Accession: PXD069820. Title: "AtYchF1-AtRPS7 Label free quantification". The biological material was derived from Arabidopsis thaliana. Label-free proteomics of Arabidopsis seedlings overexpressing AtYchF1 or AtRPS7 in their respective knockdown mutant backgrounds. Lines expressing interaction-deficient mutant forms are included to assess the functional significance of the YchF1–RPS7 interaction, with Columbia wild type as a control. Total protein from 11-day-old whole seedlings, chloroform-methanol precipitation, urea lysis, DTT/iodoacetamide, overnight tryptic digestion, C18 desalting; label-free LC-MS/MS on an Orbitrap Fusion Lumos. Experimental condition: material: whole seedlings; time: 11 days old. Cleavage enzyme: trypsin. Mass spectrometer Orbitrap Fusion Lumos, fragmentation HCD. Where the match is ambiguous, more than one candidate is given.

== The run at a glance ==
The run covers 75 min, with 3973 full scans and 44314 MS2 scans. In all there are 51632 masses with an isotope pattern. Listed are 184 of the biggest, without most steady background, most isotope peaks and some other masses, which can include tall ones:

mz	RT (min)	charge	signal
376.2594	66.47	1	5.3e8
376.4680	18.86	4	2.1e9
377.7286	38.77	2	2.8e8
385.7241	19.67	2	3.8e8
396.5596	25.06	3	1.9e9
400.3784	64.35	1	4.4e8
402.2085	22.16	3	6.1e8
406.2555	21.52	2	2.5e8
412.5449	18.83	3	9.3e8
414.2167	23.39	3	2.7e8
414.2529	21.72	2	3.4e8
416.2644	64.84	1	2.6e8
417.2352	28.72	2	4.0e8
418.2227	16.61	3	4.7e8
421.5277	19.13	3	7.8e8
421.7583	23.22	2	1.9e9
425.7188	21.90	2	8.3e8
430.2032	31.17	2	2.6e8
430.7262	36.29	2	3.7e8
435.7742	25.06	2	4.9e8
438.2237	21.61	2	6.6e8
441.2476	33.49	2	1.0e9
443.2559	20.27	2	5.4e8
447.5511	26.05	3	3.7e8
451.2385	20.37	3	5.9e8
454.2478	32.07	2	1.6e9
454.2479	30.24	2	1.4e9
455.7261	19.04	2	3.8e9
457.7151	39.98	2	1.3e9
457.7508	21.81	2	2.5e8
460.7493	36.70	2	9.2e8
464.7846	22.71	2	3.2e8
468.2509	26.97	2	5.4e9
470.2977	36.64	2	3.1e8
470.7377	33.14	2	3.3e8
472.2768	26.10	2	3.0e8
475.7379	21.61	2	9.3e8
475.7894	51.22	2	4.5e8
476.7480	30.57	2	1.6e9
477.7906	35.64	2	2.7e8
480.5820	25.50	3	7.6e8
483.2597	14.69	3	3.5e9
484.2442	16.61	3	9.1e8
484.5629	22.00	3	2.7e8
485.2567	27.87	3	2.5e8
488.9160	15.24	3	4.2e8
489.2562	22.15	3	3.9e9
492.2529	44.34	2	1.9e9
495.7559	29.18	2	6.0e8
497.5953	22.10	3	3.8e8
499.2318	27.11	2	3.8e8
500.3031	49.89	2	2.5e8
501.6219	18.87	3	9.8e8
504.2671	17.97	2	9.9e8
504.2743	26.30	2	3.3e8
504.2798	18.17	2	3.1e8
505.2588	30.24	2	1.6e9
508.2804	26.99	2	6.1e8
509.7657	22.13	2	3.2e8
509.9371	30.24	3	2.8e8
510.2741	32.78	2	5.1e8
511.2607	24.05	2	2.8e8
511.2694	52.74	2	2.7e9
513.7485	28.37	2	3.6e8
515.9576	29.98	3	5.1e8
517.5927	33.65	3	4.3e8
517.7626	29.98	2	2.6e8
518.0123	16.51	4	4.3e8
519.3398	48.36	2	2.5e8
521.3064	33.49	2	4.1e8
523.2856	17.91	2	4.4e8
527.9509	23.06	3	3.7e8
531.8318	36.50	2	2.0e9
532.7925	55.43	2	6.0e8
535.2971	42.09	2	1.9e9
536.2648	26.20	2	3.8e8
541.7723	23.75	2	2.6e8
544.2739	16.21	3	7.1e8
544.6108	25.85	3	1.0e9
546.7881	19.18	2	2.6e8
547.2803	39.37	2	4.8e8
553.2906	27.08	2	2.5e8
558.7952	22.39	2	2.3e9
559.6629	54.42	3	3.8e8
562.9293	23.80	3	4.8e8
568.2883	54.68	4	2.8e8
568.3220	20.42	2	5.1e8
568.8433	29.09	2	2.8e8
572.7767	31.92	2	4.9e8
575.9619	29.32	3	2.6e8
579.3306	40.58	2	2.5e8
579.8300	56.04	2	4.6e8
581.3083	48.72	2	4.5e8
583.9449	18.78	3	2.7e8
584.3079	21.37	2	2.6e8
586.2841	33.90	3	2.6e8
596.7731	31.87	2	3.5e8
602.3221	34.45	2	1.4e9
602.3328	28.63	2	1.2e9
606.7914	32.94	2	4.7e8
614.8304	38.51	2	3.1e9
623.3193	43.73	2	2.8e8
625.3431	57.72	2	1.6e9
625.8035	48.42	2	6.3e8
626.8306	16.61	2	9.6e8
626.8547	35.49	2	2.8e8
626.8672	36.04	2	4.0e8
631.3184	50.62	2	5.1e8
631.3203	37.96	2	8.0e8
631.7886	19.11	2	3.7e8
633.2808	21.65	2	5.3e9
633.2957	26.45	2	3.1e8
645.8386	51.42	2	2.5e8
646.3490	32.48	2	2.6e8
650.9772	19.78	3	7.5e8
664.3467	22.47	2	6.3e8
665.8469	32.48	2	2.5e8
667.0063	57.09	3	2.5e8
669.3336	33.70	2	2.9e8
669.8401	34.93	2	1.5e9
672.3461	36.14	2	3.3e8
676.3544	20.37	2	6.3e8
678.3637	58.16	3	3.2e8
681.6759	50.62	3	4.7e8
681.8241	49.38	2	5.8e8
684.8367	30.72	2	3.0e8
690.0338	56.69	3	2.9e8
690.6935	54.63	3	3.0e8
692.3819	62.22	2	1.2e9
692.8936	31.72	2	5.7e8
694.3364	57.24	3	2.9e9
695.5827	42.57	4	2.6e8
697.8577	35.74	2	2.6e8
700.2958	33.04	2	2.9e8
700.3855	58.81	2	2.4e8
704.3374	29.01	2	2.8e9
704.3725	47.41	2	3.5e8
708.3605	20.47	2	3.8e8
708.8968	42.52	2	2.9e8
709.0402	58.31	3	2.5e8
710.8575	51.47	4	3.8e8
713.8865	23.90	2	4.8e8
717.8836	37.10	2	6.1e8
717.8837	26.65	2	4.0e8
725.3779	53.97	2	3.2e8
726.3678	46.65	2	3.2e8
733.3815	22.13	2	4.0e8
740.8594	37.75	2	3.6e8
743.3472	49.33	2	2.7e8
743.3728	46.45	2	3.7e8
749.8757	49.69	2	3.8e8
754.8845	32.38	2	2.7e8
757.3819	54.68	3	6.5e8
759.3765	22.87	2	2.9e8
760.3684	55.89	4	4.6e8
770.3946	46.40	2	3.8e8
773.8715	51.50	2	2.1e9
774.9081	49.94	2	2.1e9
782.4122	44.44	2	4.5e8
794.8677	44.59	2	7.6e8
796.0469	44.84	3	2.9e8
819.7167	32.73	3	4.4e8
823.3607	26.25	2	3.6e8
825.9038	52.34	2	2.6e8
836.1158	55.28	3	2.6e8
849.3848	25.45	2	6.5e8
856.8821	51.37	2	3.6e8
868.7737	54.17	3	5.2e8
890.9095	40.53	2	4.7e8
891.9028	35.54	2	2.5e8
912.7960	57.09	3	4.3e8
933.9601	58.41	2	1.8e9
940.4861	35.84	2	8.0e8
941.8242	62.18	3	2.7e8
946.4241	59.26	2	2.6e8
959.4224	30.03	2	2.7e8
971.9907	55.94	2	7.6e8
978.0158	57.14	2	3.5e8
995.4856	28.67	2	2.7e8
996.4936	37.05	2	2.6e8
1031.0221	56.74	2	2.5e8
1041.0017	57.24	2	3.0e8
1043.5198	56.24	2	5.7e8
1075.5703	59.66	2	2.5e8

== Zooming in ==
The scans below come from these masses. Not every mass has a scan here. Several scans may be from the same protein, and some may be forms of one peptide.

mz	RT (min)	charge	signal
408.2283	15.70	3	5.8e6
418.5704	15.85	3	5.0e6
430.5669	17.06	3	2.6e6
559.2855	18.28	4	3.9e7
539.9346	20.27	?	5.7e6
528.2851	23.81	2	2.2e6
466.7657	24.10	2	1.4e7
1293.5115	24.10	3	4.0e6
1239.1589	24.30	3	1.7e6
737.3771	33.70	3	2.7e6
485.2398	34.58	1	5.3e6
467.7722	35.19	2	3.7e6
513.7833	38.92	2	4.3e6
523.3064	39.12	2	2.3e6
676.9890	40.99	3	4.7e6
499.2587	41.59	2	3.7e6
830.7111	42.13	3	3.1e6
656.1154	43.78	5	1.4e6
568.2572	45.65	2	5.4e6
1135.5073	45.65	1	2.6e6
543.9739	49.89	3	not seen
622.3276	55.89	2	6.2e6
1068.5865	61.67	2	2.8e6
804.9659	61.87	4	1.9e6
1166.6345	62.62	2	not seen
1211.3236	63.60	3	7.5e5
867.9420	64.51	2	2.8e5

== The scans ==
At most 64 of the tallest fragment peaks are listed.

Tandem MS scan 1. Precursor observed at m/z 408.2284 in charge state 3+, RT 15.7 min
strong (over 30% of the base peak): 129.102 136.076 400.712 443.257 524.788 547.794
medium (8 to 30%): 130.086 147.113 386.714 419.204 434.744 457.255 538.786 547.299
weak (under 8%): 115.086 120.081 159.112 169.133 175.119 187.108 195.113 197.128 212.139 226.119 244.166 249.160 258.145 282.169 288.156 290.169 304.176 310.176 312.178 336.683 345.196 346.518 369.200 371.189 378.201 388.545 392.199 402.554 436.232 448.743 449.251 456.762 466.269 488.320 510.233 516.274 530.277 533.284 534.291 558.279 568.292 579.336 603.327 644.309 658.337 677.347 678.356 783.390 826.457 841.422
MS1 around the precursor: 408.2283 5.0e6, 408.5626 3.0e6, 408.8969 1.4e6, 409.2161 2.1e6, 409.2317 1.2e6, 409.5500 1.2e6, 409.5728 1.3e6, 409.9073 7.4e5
Marked peaks:
147.113 y1+ +K
310.176 y2+ +Y
304.176 b2+ +RF
419.204 b3+ +D
288.156 b4++ +R
336.683 b5++ +P
400.712 b6++ +Q
457.255 b7++ +I
538.786 b8++ +Y
129.102 y1-H2O+
130.086 y1-NH3+
534.291 y4-NH3+
558.279 b4-NH3+
783.390 b6-NH3+
392.199 b6-NH3++
448.743 b7-NH3++
530.277 b8-NH3++
402.554 p-NH3+++
226.119 int(PQ)
120.081 immonium F
136.076 immonium Y
Proposed sequence: RFDRPQIYK (0.99)
Source protein: Abscisic acid receptor PYL1 (PYL1, Q8VZS8)

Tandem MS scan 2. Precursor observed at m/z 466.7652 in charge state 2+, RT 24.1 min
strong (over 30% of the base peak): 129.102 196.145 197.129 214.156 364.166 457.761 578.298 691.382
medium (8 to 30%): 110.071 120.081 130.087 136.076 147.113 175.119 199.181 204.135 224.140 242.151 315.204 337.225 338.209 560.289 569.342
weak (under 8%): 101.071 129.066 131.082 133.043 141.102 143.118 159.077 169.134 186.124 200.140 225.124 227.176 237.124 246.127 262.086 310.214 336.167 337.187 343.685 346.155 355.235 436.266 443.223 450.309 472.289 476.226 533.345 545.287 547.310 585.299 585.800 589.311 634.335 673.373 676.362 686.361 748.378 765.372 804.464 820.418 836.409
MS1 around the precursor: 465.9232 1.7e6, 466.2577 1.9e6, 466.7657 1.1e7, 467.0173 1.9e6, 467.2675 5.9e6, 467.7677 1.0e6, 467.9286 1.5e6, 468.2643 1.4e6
Marked peaks:
147.113 y1+ +K
204.135 y2+ +G
364.166 y3+ +C[Carbamidomethyl]
578.298 y5+ +LT
691.382 y6+ +L
804.464 y7+ +L
242.151 b2+ +QL
355.235 b3+ +L
129.102 y1-H2O+
130.087 y1-NH3+
186.124 y2-H2O+
346.155 y3-H2O+
560.289 y5-H2O+
673.373 y6-H2O+
337.187 y6-H2O++
224.140 b2-H2O+
225.124 b2-NH3+
337.225 b3-H2O+
338.209 b3-NH3+
450.309 b4-H2O+
101.071 a1+
214.156 a2+
457.761 p-H2O++
199.181 int(LL-CO)
227.176 int(LL)
262.086 int(TC[Carbamidomethyl])
133.043 immonium C(cam)
Proposed sequence: QLLLTC[Carbamidomethyl]GK (0.99)
Source protein: Bifunctional inhibitor/plant lipid transfer protein/seed storage helical domain-containing protein (AN1_LOCUS7698, A0A654ESF6)

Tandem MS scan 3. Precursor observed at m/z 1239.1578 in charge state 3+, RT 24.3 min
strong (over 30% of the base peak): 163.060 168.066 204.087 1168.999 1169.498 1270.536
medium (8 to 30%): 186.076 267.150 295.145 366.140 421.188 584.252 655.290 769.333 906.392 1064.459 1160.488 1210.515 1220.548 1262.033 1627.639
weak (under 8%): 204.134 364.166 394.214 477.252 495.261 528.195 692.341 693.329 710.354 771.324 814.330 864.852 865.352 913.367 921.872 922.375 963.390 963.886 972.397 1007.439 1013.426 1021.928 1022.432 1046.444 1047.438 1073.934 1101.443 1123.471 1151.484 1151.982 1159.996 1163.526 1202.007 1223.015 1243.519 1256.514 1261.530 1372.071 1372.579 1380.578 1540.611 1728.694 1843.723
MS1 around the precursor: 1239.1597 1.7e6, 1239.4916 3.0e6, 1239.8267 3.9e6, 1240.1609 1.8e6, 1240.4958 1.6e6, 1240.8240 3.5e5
Marked peaks:
204.134 y2+ +GK
364.166 y3+ +C[Carbamidomethyl]
421.188 y4+ +G
584.252 y5+ +Y
655.290 y6+ +A
769.333 y7+ +N
906.392 y8+ +H
1007.439 y9+ +T
1064.459 y10+ +G
1163.526 y11+ +V
1220.548 y12+ +G
1380.578 y13+ +C[Carbamidomethyl]
1540.611 y14+ +C[Carbamidomethyl]
1627.639 y15+ +S
814.330 y15++
1728.694 y16+ +T
864.852 y16++
921.872 y17++ +N
972.397 y18++ +T
1021.928 y19++ +V
295.145 b2+ +FF
394.214 b3+ +V
495.261 b4+ +T
710.354 b6+ +NT
1046.444 y10-H2O+
1047.438 y10-NH3+
913.367 y17-NH3++
963.390 y18-H2O++
963.886 y18-NH3++
1013.426 y19-NH3++
477.252 b4-H2O+
692.341 b6-H2O+
693.329 b6-NH3+
1256.514 b11-NH3+
267.150 a2+
168.066 HexNAc-2H2O
186.076 HexNAc-H2O
204.087 HexNAc
366.140 HexHexNAc
528.195 Hex2HexNAc
1168.999 Y0++
1270.536 Y1++
1372.071 Y2++
865.352 y16++ iso1
922.375 y17++ iso1
1022.432 y19++ iso1
1169.498 Y0++ iso1
1372.579 Y2++ iso1
Proposed sequence: FFVTN[Glycan:HexNAc2Hex6]TSC[Carbamidomethyl]C[Carbamidomethyl]GVGTHNAYGC[Carbamidomethyl]GK (0.90)
Source protein: GDSL esterase/lipase ESM1 (ESM1, Q9LJG3)

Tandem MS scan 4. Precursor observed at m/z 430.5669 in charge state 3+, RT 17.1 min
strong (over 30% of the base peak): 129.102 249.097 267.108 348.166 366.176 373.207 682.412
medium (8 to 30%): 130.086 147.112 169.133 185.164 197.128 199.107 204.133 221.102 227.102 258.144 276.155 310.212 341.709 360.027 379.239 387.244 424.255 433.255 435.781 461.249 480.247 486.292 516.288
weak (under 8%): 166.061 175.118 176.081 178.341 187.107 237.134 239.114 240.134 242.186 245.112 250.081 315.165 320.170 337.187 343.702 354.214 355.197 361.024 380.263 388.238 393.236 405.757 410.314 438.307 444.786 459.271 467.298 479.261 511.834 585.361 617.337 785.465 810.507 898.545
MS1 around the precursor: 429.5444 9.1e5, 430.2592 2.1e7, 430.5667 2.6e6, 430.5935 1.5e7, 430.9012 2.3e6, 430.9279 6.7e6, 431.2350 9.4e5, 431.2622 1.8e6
Marked peaks:
147.112 y1+ +K
204.133 y2+ +G
480.247 y4+ +FE
354.214 b4+
467.298 b5+ +L
479.261 b9++
129.102 y1-H2O+
130.086 y1-NH3+
187.107 y2-NH3+
315.165 y3-H2O+
337.187 b4-NH3+
Proposed sequence: KAPGLNTQFEGK (0.90)
Source protein: Tetratricopeptide repeat (TPR)-like superfamily protein (At1g78915, F4IBX5)
Probable second peptide in the scan: EHVIKPVIPEK, charge 3, m/z 430.26; its peaks: b2+ 267.108, y2+ 276.155, b3+ 366.176, y3+ 373.207, y4+ 486.292, y5+ 585.361, y6+ 682.412, y7+ 810.507

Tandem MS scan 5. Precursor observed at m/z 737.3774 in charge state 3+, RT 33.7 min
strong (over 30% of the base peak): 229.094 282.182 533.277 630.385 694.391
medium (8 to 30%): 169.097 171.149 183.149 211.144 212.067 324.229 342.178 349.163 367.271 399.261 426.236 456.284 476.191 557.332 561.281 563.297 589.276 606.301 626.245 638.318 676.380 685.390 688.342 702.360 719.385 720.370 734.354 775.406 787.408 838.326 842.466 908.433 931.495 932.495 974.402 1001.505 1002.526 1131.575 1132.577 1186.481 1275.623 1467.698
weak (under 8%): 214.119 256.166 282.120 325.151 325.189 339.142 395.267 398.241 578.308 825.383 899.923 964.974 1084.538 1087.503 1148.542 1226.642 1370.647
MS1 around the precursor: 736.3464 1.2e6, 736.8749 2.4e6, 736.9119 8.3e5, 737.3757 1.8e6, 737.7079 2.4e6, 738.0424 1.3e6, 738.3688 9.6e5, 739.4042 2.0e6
Marked peaks:
630.385 y6+
842.466 y8+ +PD
1370.647 y13+
1467.698 y14+ +P
734.354 y14++
908.433 y17++ +PNH
964.974 y18++ +I
169.097 b2+ +AP
282.182 b3+ +L
395.267 b4+ +I
899.923 y17-NH3++
367.271 a4+
324.229 int(PLI)
325.189 int(IPN)
349.163 int(PNH)
626.245 int(PPDNSD)
Proposed sequence: APLIPNHPPDNSDPDPTTAIK (0.90)
Source protein: pyruvate dehydrogenase (acetyl-transferring) (AT9943_LOCUS8484, A0A7G2EFE5)
Probable second peptide in the scan: NNLEAGVIEPAMSK, charge 2, m/z 736.87; its peaks: b2+ 229.094, b3+ 342.178, y5+ 533.277, y7+ 775.406, y9+ 931.495, y10+ 1002.526, y11+ 1131.575

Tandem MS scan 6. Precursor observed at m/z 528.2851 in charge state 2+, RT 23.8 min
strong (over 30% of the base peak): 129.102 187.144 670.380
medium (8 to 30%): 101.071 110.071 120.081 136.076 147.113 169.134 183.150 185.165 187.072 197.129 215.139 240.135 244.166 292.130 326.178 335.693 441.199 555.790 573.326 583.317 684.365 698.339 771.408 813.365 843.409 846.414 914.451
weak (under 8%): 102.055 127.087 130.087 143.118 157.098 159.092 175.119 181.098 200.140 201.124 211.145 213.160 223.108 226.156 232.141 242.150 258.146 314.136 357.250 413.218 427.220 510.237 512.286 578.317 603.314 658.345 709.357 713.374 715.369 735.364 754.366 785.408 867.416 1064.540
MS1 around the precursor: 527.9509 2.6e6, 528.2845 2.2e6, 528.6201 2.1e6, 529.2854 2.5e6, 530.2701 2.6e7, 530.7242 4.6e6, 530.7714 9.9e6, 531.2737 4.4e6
Marked peaks: no assignments
Proposed sequence: no peptide assigned
Seems to contain ions of: TIEKPVEDPSELPK, charge 3, m/z 527.95; its peaks: y1+ 147.113, b2+ 215.139, y2+ 244.166, y3+ 357.250, y5+ 573.326, y6+ 670.380, y7+ 785.408, y8+ 914.451

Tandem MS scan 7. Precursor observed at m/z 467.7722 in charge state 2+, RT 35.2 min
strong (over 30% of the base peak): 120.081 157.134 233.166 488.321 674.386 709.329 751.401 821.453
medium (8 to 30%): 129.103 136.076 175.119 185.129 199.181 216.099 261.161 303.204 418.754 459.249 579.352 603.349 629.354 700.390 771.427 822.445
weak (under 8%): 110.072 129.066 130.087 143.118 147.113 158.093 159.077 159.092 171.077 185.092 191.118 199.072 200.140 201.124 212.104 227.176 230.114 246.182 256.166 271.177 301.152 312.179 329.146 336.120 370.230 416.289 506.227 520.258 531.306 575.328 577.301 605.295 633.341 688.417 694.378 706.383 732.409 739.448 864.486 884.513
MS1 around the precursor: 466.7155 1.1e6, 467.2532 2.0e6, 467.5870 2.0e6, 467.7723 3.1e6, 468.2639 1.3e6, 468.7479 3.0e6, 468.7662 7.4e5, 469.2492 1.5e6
Marked peaks:
175.119 y1+ +R
488.321 y4+ +TVI
603.349 y5+ +D
674.386 y6+ +A
821.453 y7+ +F
261.161 b2+ +LF
158.093 y1-NH3+
271.177 y2-NH3+
233.166 a2+
120.081 immonium F
Proposed sequence: LFADTVIR (0.99)
Source protein: Abscisic acid receptor PYL1 (PYL1, Q8VZS8)
Probable second peptide in the scan: ALGDYLGVK, charge 2, m/z 468.26; its peaks: y1+ 147.113, b2+ 185.129, y2+ 246.182, y3+ 303.204, y4+ 416.289, y5+ 579.352, y6+ 694.378, y7+ 751.401, y8+ 864.486

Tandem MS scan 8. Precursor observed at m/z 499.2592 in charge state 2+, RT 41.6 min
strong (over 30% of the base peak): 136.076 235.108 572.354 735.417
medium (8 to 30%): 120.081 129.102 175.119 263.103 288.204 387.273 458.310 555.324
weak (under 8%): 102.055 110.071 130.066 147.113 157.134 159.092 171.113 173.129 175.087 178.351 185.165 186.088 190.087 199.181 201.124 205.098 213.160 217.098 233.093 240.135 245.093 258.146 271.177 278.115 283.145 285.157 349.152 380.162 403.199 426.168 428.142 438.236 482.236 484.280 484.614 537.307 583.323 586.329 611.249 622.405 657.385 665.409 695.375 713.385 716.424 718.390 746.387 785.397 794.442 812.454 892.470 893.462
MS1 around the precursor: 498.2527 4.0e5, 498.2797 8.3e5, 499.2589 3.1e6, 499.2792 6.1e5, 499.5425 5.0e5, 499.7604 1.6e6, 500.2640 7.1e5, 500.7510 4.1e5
Marked peaks:
175.119 y1+ +R
288.204 y2+ +L
387.273 y3+ +V
458.310 y4+ +A
572.354 y5+ +N
735.417 y6+ +Y
263.103 b2+ +DF
426.168 b3+ +Y
611.249 b5+ +NA
271.177 y2-NH3+
555.324 y5-NH3+
718.390 y6-NH3+
245.093 b2-H2O+
235.108 a2+
171.113 int(AV)
185.165 int(VL-CO)
186.088 int(NA)
213.160 int(VL)
278.115 int(YN)
285.157 int(NAV)
349.152 int(YNA)
120.081 immonium F
136.076 immonium Y
Proposed sequence: DFYNAVLR (0.99)
Source protein: GDSL esterase/lipase ESM1 (ESM1, Q9LJG3)

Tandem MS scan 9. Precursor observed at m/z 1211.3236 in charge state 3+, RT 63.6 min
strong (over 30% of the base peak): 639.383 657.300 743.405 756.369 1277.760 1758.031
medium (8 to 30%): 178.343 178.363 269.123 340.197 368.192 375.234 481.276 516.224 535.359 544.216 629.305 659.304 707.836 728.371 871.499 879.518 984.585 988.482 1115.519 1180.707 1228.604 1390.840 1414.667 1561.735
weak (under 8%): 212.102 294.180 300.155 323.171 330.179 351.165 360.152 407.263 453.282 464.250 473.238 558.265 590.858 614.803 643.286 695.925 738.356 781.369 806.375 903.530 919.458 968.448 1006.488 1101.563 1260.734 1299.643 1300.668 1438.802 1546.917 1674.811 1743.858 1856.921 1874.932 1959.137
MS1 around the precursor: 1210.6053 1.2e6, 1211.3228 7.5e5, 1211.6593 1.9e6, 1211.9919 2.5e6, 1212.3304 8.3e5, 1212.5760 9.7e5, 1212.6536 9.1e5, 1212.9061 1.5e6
Marked peaks:
375.234 y3+ +ISR
743.405 y7+
871.499 y8+ +K
984.585 y9+ +L
1180.707 y11+ +PV
590.858 y11++
1277.760 y12+ +P
639.383 y12++
1390.840 y13+ +L
695.925 y13++
1758.031 y17+
879.518 y17++
1438.802 y27++
544.216 b5+
657.300 b6+ +I
756.369 b7+ +V
968.448 b9+ +PD
1115.519 b10+ +F
558.265 b10++
1228.604 b11+ +I
614.803 b11++
1299.643 b12+ +A
1414.667 b13+ +D
707.836 b13++
1561.735 b14+ +F
781.369 b14++
1674.811 b15+ +I
1874.932 b17+ +SI
473.238 y4-NH3+
1260.734 y12-NH3+
738.356 b7-H2O+
1856.921 b17-H2O+
516.224 a5+
629.305 a6+
728.371 a7+
212.102 int(PN)
269.123 int(PNG)
294.180 int(PPV)
300.155 int(IAD)
368.192 int(PNGV)
407.263 int(VLPP)
481.276 int(PNGVL)
535.359 int(PPVLK)
659.304 int(PDFIAD)
Proposed sequence: FSDGHIVPDFIADFISIPNGVLPPVLKPGVDISR (0.99)
Source protein: GDSL esterase/lipase ESM1 (ESM1, Q9LJG3)

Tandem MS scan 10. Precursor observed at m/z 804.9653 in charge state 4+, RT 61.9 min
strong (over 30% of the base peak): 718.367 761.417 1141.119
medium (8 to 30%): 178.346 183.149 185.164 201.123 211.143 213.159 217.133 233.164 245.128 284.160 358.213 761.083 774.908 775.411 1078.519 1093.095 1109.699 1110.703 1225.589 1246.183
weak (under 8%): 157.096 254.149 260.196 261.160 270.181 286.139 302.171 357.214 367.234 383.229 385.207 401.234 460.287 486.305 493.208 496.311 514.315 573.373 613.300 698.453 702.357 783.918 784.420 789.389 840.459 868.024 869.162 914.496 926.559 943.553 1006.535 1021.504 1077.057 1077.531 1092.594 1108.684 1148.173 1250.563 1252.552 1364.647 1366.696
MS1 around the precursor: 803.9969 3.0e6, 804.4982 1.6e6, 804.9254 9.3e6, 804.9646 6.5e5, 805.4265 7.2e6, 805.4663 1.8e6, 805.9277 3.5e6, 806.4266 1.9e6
Marked peaks:
460.287 y5+
573.373 y6+ +I
943.553 y9+ +QEI
1092.594 y20++
1141.119 y21++ +P
761.083 y21+++
1246.183 y23++ +PL
213.159 b2+ +VL
514.315 b5+ +VTT
496.311 b5-H2O+
185.164 a2+
761.417 y21+++ iso1
1093.095 y20++ iso1
Proposed sequence: VLVTTVIPLPPAEEKELTETLQEIIGAGKK (0.90)
Source protein: ATP synthase subunit O, mitochondrial (At5g13450, Q96251)

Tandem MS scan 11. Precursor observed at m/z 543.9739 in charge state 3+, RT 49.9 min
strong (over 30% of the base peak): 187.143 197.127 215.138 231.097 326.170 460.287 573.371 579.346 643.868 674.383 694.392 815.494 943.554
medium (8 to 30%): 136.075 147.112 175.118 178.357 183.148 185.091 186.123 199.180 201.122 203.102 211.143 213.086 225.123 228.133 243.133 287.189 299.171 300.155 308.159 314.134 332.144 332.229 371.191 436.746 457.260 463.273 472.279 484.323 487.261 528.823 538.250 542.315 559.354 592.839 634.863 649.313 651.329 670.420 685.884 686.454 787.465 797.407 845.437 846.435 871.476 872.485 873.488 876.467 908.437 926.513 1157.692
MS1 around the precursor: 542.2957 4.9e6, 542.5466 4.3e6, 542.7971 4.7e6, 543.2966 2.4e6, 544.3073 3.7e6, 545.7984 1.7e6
Against scan 10, the neutral mass is about 1586.93 Da lighter. Recurring here: that scan's y5+, y6+ and y9+.
Marked peaks:
147.112 y1+ +K
332.229 y3+ +GK
460.287 y5+ +GA
573.371 y6+ +I
287.189 y6++
686.454 y7+ +I
815.494 y8+ +E
943.554 y9+ +Q
472.279 y9++
528.823 y10++ +L
1157.692 y11+ +T
579.346 y11++
643.868 y12++ +E
694.392 y13++ +T
243.133 b2+ +EL
463.273 y9-H2O++
634.863 y12-H2O++
685.884 y13-NH3++
225.123 b2-H2O+
326.170 b3-H2O+
797.407 b7-H2O+
215.138 a2+
186.123 int(GK)
203.102 int(TE-CO)
213.086 int(TE-H2O)
231.097 int(TE)
299.171 int(IGAG)
314.134 int(TET-H2O)
332.144 int(TET)
371.191 int(LQE)
Proposed sequence: ELTETLQEIIGAGKK (0.99)
Source protein: ATP synthase subunit O, mitochondrial (At5g13450, Q96251)

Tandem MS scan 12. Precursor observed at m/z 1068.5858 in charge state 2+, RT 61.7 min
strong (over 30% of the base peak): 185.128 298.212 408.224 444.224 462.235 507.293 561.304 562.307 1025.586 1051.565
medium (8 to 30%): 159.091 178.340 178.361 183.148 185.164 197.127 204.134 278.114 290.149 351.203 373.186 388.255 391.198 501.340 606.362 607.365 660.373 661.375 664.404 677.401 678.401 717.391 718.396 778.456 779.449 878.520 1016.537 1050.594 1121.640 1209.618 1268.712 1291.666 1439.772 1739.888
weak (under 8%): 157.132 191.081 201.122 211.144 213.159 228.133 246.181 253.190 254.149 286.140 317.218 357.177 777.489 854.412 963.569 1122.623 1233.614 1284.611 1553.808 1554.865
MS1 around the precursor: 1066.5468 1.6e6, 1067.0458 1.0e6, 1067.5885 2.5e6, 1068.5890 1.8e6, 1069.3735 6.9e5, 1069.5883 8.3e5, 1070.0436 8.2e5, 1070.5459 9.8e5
Marked peaks:
246.181 y2+ +VK
317.218 y3+ +A
388.255 y4+ +A
501.340 y5+ +I
664.404 y6+ +Y
777.489 y7+ +L
963.569 y8+ +W
1050.594 y9+ +S
1121.640 y10+ +A
1268.712 y11+ +F
1439.772 y13+ +GN
1553.808 y14+ +N
1739.888 y16+ +GE
185.128 b2+ +IA
298.212 b3+ +L
157.132 a2+
159.091 immonium W
Proposed sequence: IALVGENGNFASWLYIAAVK (0.90)
Source protein: ATP synthase subunit O, mitochondrial (At5g13450, Q96251)

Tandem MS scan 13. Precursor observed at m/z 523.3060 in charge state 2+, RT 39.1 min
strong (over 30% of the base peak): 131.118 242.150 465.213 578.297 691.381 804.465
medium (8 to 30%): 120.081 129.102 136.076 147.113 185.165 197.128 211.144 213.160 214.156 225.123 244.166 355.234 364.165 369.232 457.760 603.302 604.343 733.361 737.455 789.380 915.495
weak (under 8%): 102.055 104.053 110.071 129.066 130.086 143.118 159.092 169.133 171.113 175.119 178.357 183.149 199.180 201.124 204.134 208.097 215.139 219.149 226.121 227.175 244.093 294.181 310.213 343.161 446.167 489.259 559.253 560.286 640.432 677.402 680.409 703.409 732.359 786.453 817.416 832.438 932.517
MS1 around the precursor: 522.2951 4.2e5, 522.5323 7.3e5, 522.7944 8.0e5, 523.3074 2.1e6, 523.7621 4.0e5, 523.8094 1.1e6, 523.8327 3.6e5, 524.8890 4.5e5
Relative to scan 2, the neutral mass is about 113.08 Da heavier. Recurring here: scan 2's y1+, y2+, y3+, y5+, y6+ and y7+. Shifted by that mass: scan 2's b2+ to 355.234 (b3+ here).
Marked peaks:
147.113 y1+ +K
204.134 y2+ +G
364.165 y3+ +C[Carbamidomethyl]
465.213 y4+ +T
578.297 y5+ +L
691.381 y6+ +L
804.465 y7+ +L
932.517 y8+ +Q
242.150 b2+ +LQ
355.234 b3+ +L
129.102 y1-H2O+
130.086 y1-NH3+
560.286 y5-H2O+
786.453 y7-H2O+
915.495 y8-NH3+
457.760 y8-H2O++
225.123 b2-NH3+
214.156 a2+
197.128 int(LT-H2O)
199.180 int(LL-CO)
215.139 int(LT)
227.175 int(LL)
Proposed sequence: LQLLLTC[Carbamidomethyl]GK (0.99)
Source protein: Bifunctional inhibitor/plant lipid transfer protein/seed storage helical domain-containing protein (AN1_LOCUS7698, A0A654ESF6)

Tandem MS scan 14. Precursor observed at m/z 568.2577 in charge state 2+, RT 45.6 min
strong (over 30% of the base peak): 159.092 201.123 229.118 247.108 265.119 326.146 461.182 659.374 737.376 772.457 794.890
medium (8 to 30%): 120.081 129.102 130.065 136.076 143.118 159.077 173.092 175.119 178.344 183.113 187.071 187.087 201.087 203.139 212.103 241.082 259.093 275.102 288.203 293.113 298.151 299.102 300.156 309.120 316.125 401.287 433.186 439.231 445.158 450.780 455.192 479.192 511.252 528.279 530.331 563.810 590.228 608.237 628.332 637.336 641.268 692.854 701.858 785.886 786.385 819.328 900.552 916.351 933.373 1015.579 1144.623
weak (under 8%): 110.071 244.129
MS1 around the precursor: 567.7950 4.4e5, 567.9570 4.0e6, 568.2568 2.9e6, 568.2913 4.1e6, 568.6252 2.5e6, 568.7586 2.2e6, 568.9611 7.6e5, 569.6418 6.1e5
Marked peaks:
203.139 y2+ +LA
528.279 y5+ +PNN
293.113 b2+ +EY
479.192 b3+ +W
608.237 b4+ +E
819.328 b6+ +PN
933.373 b7+ +N
300.156 y3-NH3+
511.252 y5-NH3+
275.102 b2-H2O+
461.182 b3-H2O+
590.228 b4-H2O+
916.351 b7-NH3+
265.119 a2+
326.146 int(PNN)
439.231 int(PNNL)
455.192 int(EPNN)
136.076 immonium Y
159.092 immonium W
Proposed sequence: EYWEPNNLA (0.99)
Source protein: GDSL esterase/lipase ESM1 (ESM1, Q9LJG3)

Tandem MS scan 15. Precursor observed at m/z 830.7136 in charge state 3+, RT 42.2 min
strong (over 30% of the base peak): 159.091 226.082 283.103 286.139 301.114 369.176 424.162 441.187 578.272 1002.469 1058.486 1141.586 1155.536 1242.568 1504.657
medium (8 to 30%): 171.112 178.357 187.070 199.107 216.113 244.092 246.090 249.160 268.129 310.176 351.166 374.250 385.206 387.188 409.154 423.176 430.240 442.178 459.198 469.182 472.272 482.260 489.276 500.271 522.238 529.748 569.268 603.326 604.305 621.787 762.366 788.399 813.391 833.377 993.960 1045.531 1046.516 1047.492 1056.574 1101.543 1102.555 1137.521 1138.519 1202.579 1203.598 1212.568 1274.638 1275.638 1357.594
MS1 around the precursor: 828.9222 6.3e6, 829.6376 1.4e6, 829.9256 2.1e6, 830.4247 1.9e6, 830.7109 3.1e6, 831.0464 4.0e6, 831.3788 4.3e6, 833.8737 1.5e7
Marked peaks:
374.250 y3+ +RAK
489.276 y4+ +D
604.305 y5+ +D
833.377 y7+ +ND
1058.486 y9+ +PQ
529.748 y9++
1155.536 y10+ +P
578.272 y10++
1242.568 y11+ +S
621.787 y11++
1357.594 y12+ +D
1504.657 y13+ +F
1002.469 y18++
244.092 b2+ +EN
301.114 b3+ +G
351.166 y6-H2O++
1137.521 y10-H2O+
1138.519 y10-NH3+
569.268 y10-H2O++
993.960 y18-NH3++
226.082 b2-H2O+
283.103 b3-H2O+
469.182 b4-H2O+
171.112 int(PT-CO)
199.107 int(PT)
268.129 int(PTS-H2O)
286.139 int(PTS)
387.188 int(PTST)
500.271 int(PTSTI)
159.091 immonium W
Proposed sequence: ENGWPTSTIFDSPPQNDDDRAK (0.99)
Source protein: Haloacid dehalogenase-like hydrolase domain-containing protein At4g39970 (At4g39970, Q680K2)

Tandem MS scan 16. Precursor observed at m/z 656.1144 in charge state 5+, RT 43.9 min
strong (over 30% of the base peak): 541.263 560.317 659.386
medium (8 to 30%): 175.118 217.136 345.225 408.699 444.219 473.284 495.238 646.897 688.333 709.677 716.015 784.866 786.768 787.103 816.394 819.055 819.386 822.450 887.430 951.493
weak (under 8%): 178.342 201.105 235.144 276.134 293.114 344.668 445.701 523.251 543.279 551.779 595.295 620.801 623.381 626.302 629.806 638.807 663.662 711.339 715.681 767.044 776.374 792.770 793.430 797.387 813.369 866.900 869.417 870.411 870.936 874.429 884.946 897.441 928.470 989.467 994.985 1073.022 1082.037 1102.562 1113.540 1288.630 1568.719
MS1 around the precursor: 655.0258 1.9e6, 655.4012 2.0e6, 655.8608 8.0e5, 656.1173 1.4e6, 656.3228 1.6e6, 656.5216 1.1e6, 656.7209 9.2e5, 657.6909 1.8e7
Marked peaks: no assignments
Proposed sequence: unknown

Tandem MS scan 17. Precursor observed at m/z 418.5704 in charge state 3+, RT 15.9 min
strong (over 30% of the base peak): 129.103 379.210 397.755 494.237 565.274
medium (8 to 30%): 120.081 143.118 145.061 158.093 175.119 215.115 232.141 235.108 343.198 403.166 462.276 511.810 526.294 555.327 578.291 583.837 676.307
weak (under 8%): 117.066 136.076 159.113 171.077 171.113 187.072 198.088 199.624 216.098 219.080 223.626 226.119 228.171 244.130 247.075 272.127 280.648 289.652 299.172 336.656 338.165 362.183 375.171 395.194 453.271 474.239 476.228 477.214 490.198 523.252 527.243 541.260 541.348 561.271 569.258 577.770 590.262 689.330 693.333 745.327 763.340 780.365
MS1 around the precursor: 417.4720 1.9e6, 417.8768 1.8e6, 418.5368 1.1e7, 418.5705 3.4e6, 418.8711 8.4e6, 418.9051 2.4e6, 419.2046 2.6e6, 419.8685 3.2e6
Marked peaks:
175.119 y1+ +R
541.348 y5+
397.755 y7++ +PR
462.276 y8++ +E
511.810 y9++ +V
555.327 y10++ +S
583.837 y11++ +G
145.061 b2+ +SG
158.093 y1-NH3+
453.271 y8-H2O++
117.066 a2+
226.119 int(GSV-H2O)
244.130 int(GSV)
Proposed sequence: SGSVEPRPGVIR (0.99)
Source protein: Haloacid dehalogenase-like hydrolase domain-containing protein At4g39970 (At4g39970, Q680K2)
Probable second peptide in the scan: VKDMSQADFGR, charge 3, m/z 418.54; its peaks: b2+ 228.171, y2+ 232.141, b3+ 343.198, y3+ 379.210, b4+ 474.239, y4+ 494.237, b5+ 561.271, y5+ 565.274, b6+ 689.330, y6+ 693.333, y7+ 780.365

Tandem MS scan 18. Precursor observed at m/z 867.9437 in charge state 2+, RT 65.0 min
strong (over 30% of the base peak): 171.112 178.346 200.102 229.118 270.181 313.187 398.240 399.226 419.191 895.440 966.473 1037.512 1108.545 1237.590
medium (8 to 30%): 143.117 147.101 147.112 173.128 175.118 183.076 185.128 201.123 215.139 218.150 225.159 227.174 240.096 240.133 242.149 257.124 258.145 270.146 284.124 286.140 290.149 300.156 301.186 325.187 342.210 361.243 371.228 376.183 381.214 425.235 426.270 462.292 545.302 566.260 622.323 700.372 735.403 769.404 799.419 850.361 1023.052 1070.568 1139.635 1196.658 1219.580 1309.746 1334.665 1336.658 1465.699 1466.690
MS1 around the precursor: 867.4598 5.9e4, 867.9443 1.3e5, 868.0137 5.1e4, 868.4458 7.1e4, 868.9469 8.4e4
Marked peaks:
147.112 y1+ +K
361.243 y3+ +TL
462.292 y4+ +T
622.323 y5+ +C[Carbamidomethyl]
735.403 y6+ +L
895.440 y7+ +C[Carbamidomethyl]
966.473 y8+ +A
1037.512 y9+ +A
1108.545 y10+ +A
1237.590 y11+ +E
1336.658 y12+ +V
1465.699 y13+ +E
171.112 b2+ +GL
270.181 b3+ +V
399.226 b4+ +E
769.404 b8+
1219.580 y11-H2O+
381.214 b4-H2O+
143.117 a2+
371.228 a4+
300.156 int(VEA)
1466.690 y13+ iso1
Proposed sequence: GLVEVEAAAC[Carbamidomethyl]LC[Carbamidomethyl]TTLK (0.99)
Source protein: Bifunctional inhibitor/plant lipid transfer protein/seed storage helical domain-containing protein (AN1_LOCUS7698, A0A654ESF6)

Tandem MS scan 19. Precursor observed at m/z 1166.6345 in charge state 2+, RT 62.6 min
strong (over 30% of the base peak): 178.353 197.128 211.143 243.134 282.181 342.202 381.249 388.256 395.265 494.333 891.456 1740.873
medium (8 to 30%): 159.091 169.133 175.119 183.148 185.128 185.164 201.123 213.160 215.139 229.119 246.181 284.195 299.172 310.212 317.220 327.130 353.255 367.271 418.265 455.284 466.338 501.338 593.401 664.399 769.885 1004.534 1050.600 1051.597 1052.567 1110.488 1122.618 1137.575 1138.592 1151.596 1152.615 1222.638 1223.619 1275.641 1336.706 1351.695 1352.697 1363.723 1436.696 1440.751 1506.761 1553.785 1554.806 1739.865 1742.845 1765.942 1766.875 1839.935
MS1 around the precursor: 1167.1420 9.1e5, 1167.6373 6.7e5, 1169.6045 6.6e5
Compared with scan 12, this peptide measures about 196.10 Da heavier. Recurring here: scan 12's y2+, y3+, y4+, y5+, y6+, y9+ and y16+.
Marked peaks:
246.181 y2+ +VK
317.220 y3+ +A
388.256 y4+ +A
501.338 y5+ +I
664.399 y6+ +Y
1050.600 y9+ +SWL
1739.865 y16+
197.128 b2+ +VP
310.212 b3+ +I
381.249 b4+ +A
494.333 b5+ +L
593.401 b6+ +V
1351.695 b14-H2O+
169.133 a2+
353.255 a4+
466.338 a5+
282.181 int(PIA)
284.195 int(ALV)
395.265 int(PIAL)
159.091 immonium W
1352.697 b14-H2O+ iso1
Proposed sequence: VPIALVGENGNFASWLYIAAVK (0.99)
Source protein: ATP synthase subunit O, mitochondrial (At5g13450, Q96251)

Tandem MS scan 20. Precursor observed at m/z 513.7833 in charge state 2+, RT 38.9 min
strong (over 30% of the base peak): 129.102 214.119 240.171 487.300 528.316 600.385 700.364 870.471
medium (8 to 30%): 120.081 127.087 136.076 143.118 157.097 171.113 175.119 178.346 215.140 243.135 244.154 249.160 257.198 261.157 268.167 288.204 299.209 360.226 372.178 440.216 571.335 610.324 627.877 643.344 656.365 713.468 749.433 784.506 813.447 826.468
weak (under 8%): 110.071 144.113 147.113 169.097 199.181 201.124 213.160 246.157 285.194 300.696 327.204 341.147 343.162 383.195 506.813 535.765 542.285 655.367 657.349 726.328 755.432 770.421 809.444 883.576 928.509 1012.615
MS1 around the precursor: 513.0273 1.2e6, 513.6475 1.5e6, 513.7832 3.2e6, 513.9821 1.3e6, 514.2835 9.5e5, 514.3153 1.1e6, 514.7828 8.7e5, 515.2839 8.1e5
Marked peaks:
147.113 y1+ +K
261.157 y2+ +N
360.226 y3+ +V
528.316 y5+ +PA
643.344 y6+ +D
700.364 y7+ +G
813.447 y8+ +L
870.471 y9+ +G
157.097 b1+ +[Carbamyl]-I
214.119 b2+ +G
327.204 b3+ +L
129.102 a1+
299.209 a3+
143.118 int(GL-CO)
169.097 int(PA)
171.113 int(GL)
268.167 int(PAV)
341.147 int(GDPA)
343.162 int(GLGD)
383.195 int(LGDP)
Proposed sequence: [Carbamyl]-IGLGDPAVNK (0.85)
Source protein: Bifunctional inhibitor/plant lipid transfer protein/seed storage helical domain-containing protein (AN1_LOCUS7698, A0A654ESF6)

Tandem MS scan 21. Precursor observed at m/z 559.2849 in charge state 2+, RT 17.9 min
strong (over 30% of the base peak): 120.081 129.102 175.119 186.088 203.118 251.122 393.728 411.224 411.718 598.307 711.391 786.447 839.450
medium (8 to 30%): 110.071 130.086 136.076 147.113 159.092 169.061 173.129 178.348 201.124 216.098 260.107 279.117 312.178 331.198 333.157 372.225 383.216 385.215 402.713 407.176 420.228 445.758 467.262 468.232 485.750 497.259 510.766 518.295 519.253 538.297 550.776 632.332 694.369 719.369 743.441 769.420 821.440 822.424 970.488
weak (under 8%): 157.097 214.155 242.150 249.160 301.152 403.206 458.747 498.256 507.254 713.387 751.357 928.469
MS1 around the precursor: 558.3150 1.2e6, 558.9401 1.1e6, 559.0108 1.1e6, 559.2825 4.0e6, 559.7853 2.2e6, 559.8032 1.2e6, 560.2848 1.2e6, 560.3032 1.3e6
Marked peaks:
175.119 y1+ +R
312.178 y2+ +H
383.216 y3+ +A
497.259 y4+ +N
598.307 y5+ +T
711.391 y6+ +L
839.450 y7+ +Q
420.228 y7++
970.488 y8+ +M
485.750 y8++
279.117 b2+ +FM
407.176 b3+ +Q
694.369 y6-NH3+
821.440 y7-H2O+
822.424 y7-NH3+
411.224 y7-H2O++
411.718 y7-NH3++
251.122 a2+
186.088 int(NA)
214.155 int(QL-CO)
216.098 int(TN)
242.150 int(QL)
260.107 int(MQ)
110.071 immonium H
120.081 immonium F
Proposed sequence: FMQLTNAHR (0.99)
Source protein: ATP synthase subunit O, mitochondrial (At5g13450, Q96251)

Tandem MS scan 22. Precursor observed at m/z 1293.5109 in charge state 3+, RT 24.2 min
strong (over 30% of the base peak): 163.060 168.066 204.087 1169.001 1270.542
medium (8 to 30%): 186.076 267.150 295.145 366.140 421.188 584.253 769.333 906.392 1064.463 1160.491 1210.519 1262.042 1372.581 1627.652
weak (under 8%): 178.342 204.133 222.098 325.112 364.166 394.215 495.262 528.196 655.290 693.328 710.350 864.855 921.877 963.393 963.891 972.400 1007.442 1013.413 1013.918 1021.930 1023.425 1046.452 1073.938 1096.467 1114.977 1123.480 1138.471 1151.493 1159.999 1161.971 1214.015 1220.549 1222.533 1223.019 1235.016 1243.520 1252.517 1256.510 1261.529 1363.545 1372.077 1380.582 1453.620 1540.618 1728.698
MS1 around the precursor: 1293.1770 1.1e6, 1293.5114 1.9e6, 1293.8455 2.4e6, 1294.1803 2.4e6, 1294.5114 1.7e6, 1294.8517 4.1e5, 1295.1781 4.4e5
Marked peaks:
204.133 y2+ +GK
364.166 y3+ +C[Carbamidomethyl]
421.188 y4+ +G
584.253 y5+ +Y
655.290 y6+ +A
769.333 y7+ +N
906.392 y8+ +H
1007.442 y9+ +T
1064.463 y10+ +G
1220.549 y12+ +GV
1380.582 y13+ +C[Carbamidomethyl]
1540.618 y14+ +C[Carbamidomethyl]
1627.652 y15+ +S
1728.698 y16+ +T
864.855 y16++
921.877 y17++ +N
972.400 y18++ +T
1021.930 y19++ +V
295.145 b2+ +FF
394.215 b3+ +V
495.262 b4+ +T
710.350 b6+ +NT
1046.452 y10-H2O+
1363.545 y13-NH3+
963.393 y18-H2O++
963.891 y18-NH3++
1013.413 y19-NH3++
693.328 b6-NH3+
1256.510 b11-NH3+
267.150 a2+
168.066 HexNAc-2H2O
186.076 HexNAc-H2O
204.087 HexNAc
366.140 HexHexNAc
528.196 Hex2HexNAc
1169.001 Y0++
1270.542 Y1++
1372.077 Y2++
1013.918 y19-NH3++ iso1
1372.581 Y2++ iso1
Proposed sequence: FFVTN[Glycan:HexNAc2Hex7]TSC[Carbamidomethyl]C[Carbamidomethyl]GVGTHNAYGC[Carbamidomethyl]GK at M+1 (0.90)
Source protein: GDSL esterase/lipase ESM1 (ESM1, Q9LJG3)

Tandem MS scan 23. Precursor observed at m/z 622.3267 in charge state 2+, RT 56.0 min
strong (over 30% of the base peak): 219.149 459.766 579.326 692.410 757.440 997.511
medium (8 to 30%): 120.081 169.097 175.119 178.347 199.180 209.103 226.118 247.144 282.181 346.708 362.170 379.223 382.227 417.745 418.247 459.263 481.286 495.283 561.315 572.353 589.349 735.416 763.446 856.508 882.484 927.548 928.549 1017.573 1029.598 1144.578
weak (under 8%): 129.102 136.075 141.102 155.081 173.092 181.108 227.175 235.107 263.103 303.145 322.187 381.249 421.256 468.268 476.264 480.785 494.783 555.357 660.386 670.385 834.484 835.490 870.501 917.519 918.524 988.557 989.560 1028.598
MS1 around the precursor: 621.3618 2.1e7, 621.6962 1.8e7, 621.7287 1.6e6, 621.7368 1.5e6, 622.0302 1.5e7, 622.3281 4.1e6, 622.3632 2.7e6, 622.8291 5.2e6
Compared with scan 8, the neutral mass is about 246.13 Da heavier. Recurring here: that scan's y1+, y5+ and y6+.
Marked peaks:
175.119 y1+ +R
572.353 y5+
735.416 y6+ +Y
882.484 y7+ +F
997.511 y8+ +D
1144.578 y9+ +F
247.144 b2+ +VF
362.170 b3+ +D
219.149 a2+
120.081 immonium F
136.075 immonium Y
Proposed sequence: VFDFYNAVLR (0.99)
Source protein: GDSL esterase/lipase ESM1 (ESM1, Q9LJG3)

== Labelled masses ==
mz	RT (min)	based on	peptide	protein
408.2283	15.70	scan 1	RFDRPQIYK	PYL1
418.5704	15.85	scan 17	SGSVEPRPGVIR	At4g39970
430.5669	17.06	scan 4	KAPGLNTQFEGK	Tetratricopeptide repeat (TPR)-like superfamily protein (F4IBX5)
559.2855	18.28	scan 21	FMQLTNAHR	At5g13450
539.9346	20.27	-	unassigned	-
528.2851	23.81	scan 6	unassigned	-
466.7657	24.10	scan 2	QLLLTC[Carbamidomethyl]GK	Bifunctional inhibitor/plant lipid transfer protein/seed storage helical domain-containing protein (A0A654ESF6)
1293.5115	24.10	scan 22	FFVTN[Glycan:HexNAc2Hex7]TSC[Carbamidomethyl]C[Carbamidomethyl]GVGTHNAYGC[Carbamidomethyl]GK at M+1	ESM1
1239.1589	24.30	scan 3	FFVTN[Glycan:HexNAc2Hex6]TSC[Carbamidomethyl]C[Carbamidomethyl]GVGTHNAYGC[Carbamidomethyl]GK	ESM1
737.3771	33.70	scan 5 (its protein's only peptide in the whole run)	APLIPNHPPDNSDPDPTTAIK	pyruvate dehydrogenase (acetyl-transferring) (A0A7G2EFE5) (rests on one peptide)
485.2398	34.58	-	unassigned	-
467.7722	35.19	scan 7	LFADTVIR	PYL1
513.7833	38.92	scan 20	[Carbamyl]-IGLGDPAVNK	Bifunctional inhibitor/plant lipid transfer protein/seed storage helical domain-containing protein (A0A654ESF6)
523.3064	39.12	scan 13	LQLLLTC[Carbamidomethyl]GK	Bifunctional inhibitor/plant lipid transfer protein/seed storage helical domain-containing protein (A0A654ESF6)
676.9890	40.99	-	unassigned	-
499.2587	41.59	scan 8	DFYNAVLR	ESM1
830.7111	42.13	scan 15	ENGWPTSTIFDSPPQNDDDRAK	At4g39970
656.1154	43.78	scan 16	unassigned	-
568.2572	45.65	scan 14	EYWEPNNLA	ESM1
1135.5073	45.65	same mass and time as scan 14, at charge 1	EYWEPNNLA	ESM1
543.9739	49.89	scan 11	ELTETLQEIIGAGKK	At5g13450
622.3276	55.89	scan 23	VFDFYNAVLR	ESM1
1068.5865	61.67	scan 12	IALVGENGNFASWLYIAAVK	At5g13450
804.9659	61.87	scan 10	VLVTTVIPLPPAEEKELTETLQEIIGAGKK	At5g13450
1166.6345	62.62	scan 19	VPIALVGENGNFASWLYIAAVK	At5g13450
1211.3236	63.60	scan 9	FSDGHIVPDFIADFISIPNGVLPPVLKPGVDISR	ESM1
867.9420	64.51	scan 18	GLVEVEAAAC[Carbamidomethyl]LC[Carbamidomethyl]TTLK	Bifunctional inhibitor/plant lipid transfer protein/seed storage helical domain-containing protein (A0A654ESF6)

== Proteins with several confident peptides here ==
- Scans 1 and 7: 2 peptides of Abscisic acid receptor PYL1 (PYL1, Q8VZS8). These scans cover residues 78-86 and 188-195 of its 221 residues.
- Scans 2, 13, 18 and 20: 4 peptides of Bifunctional inhibitor/plant lipid transfer protein/seed storage helical domain-containing protein (AN1_LOCUS7698, A0A654ESF6). These scans cover residues 228-237, 244-259 and 273-281 of its 291 residues.
- Scans 3, 8, 9, 14, 22 and 23: 5 peptides of GDSL esterase/lipase ESM1 (ESM1, Q9LJG3). These scans cover residues 77-110, 265-274, 286-306 and 367-375 of its 392 residues.
- Scans 10, 11, 12, 19 and 21: 5 peptides of ATP synthase subunit O, mitochondrial (At5g13450, Q96251). These scans cover residues 49-70, 148-156 and 161-190 of its 238 residues.
- Scans 15 and 17: 2 peptides of Haloacid dehalogenase-like hydrolase domain-containing protein At4g39970 (At4g39970, Q680K2). These scans cover residues 131-152 and 171-182 of its 316 residues.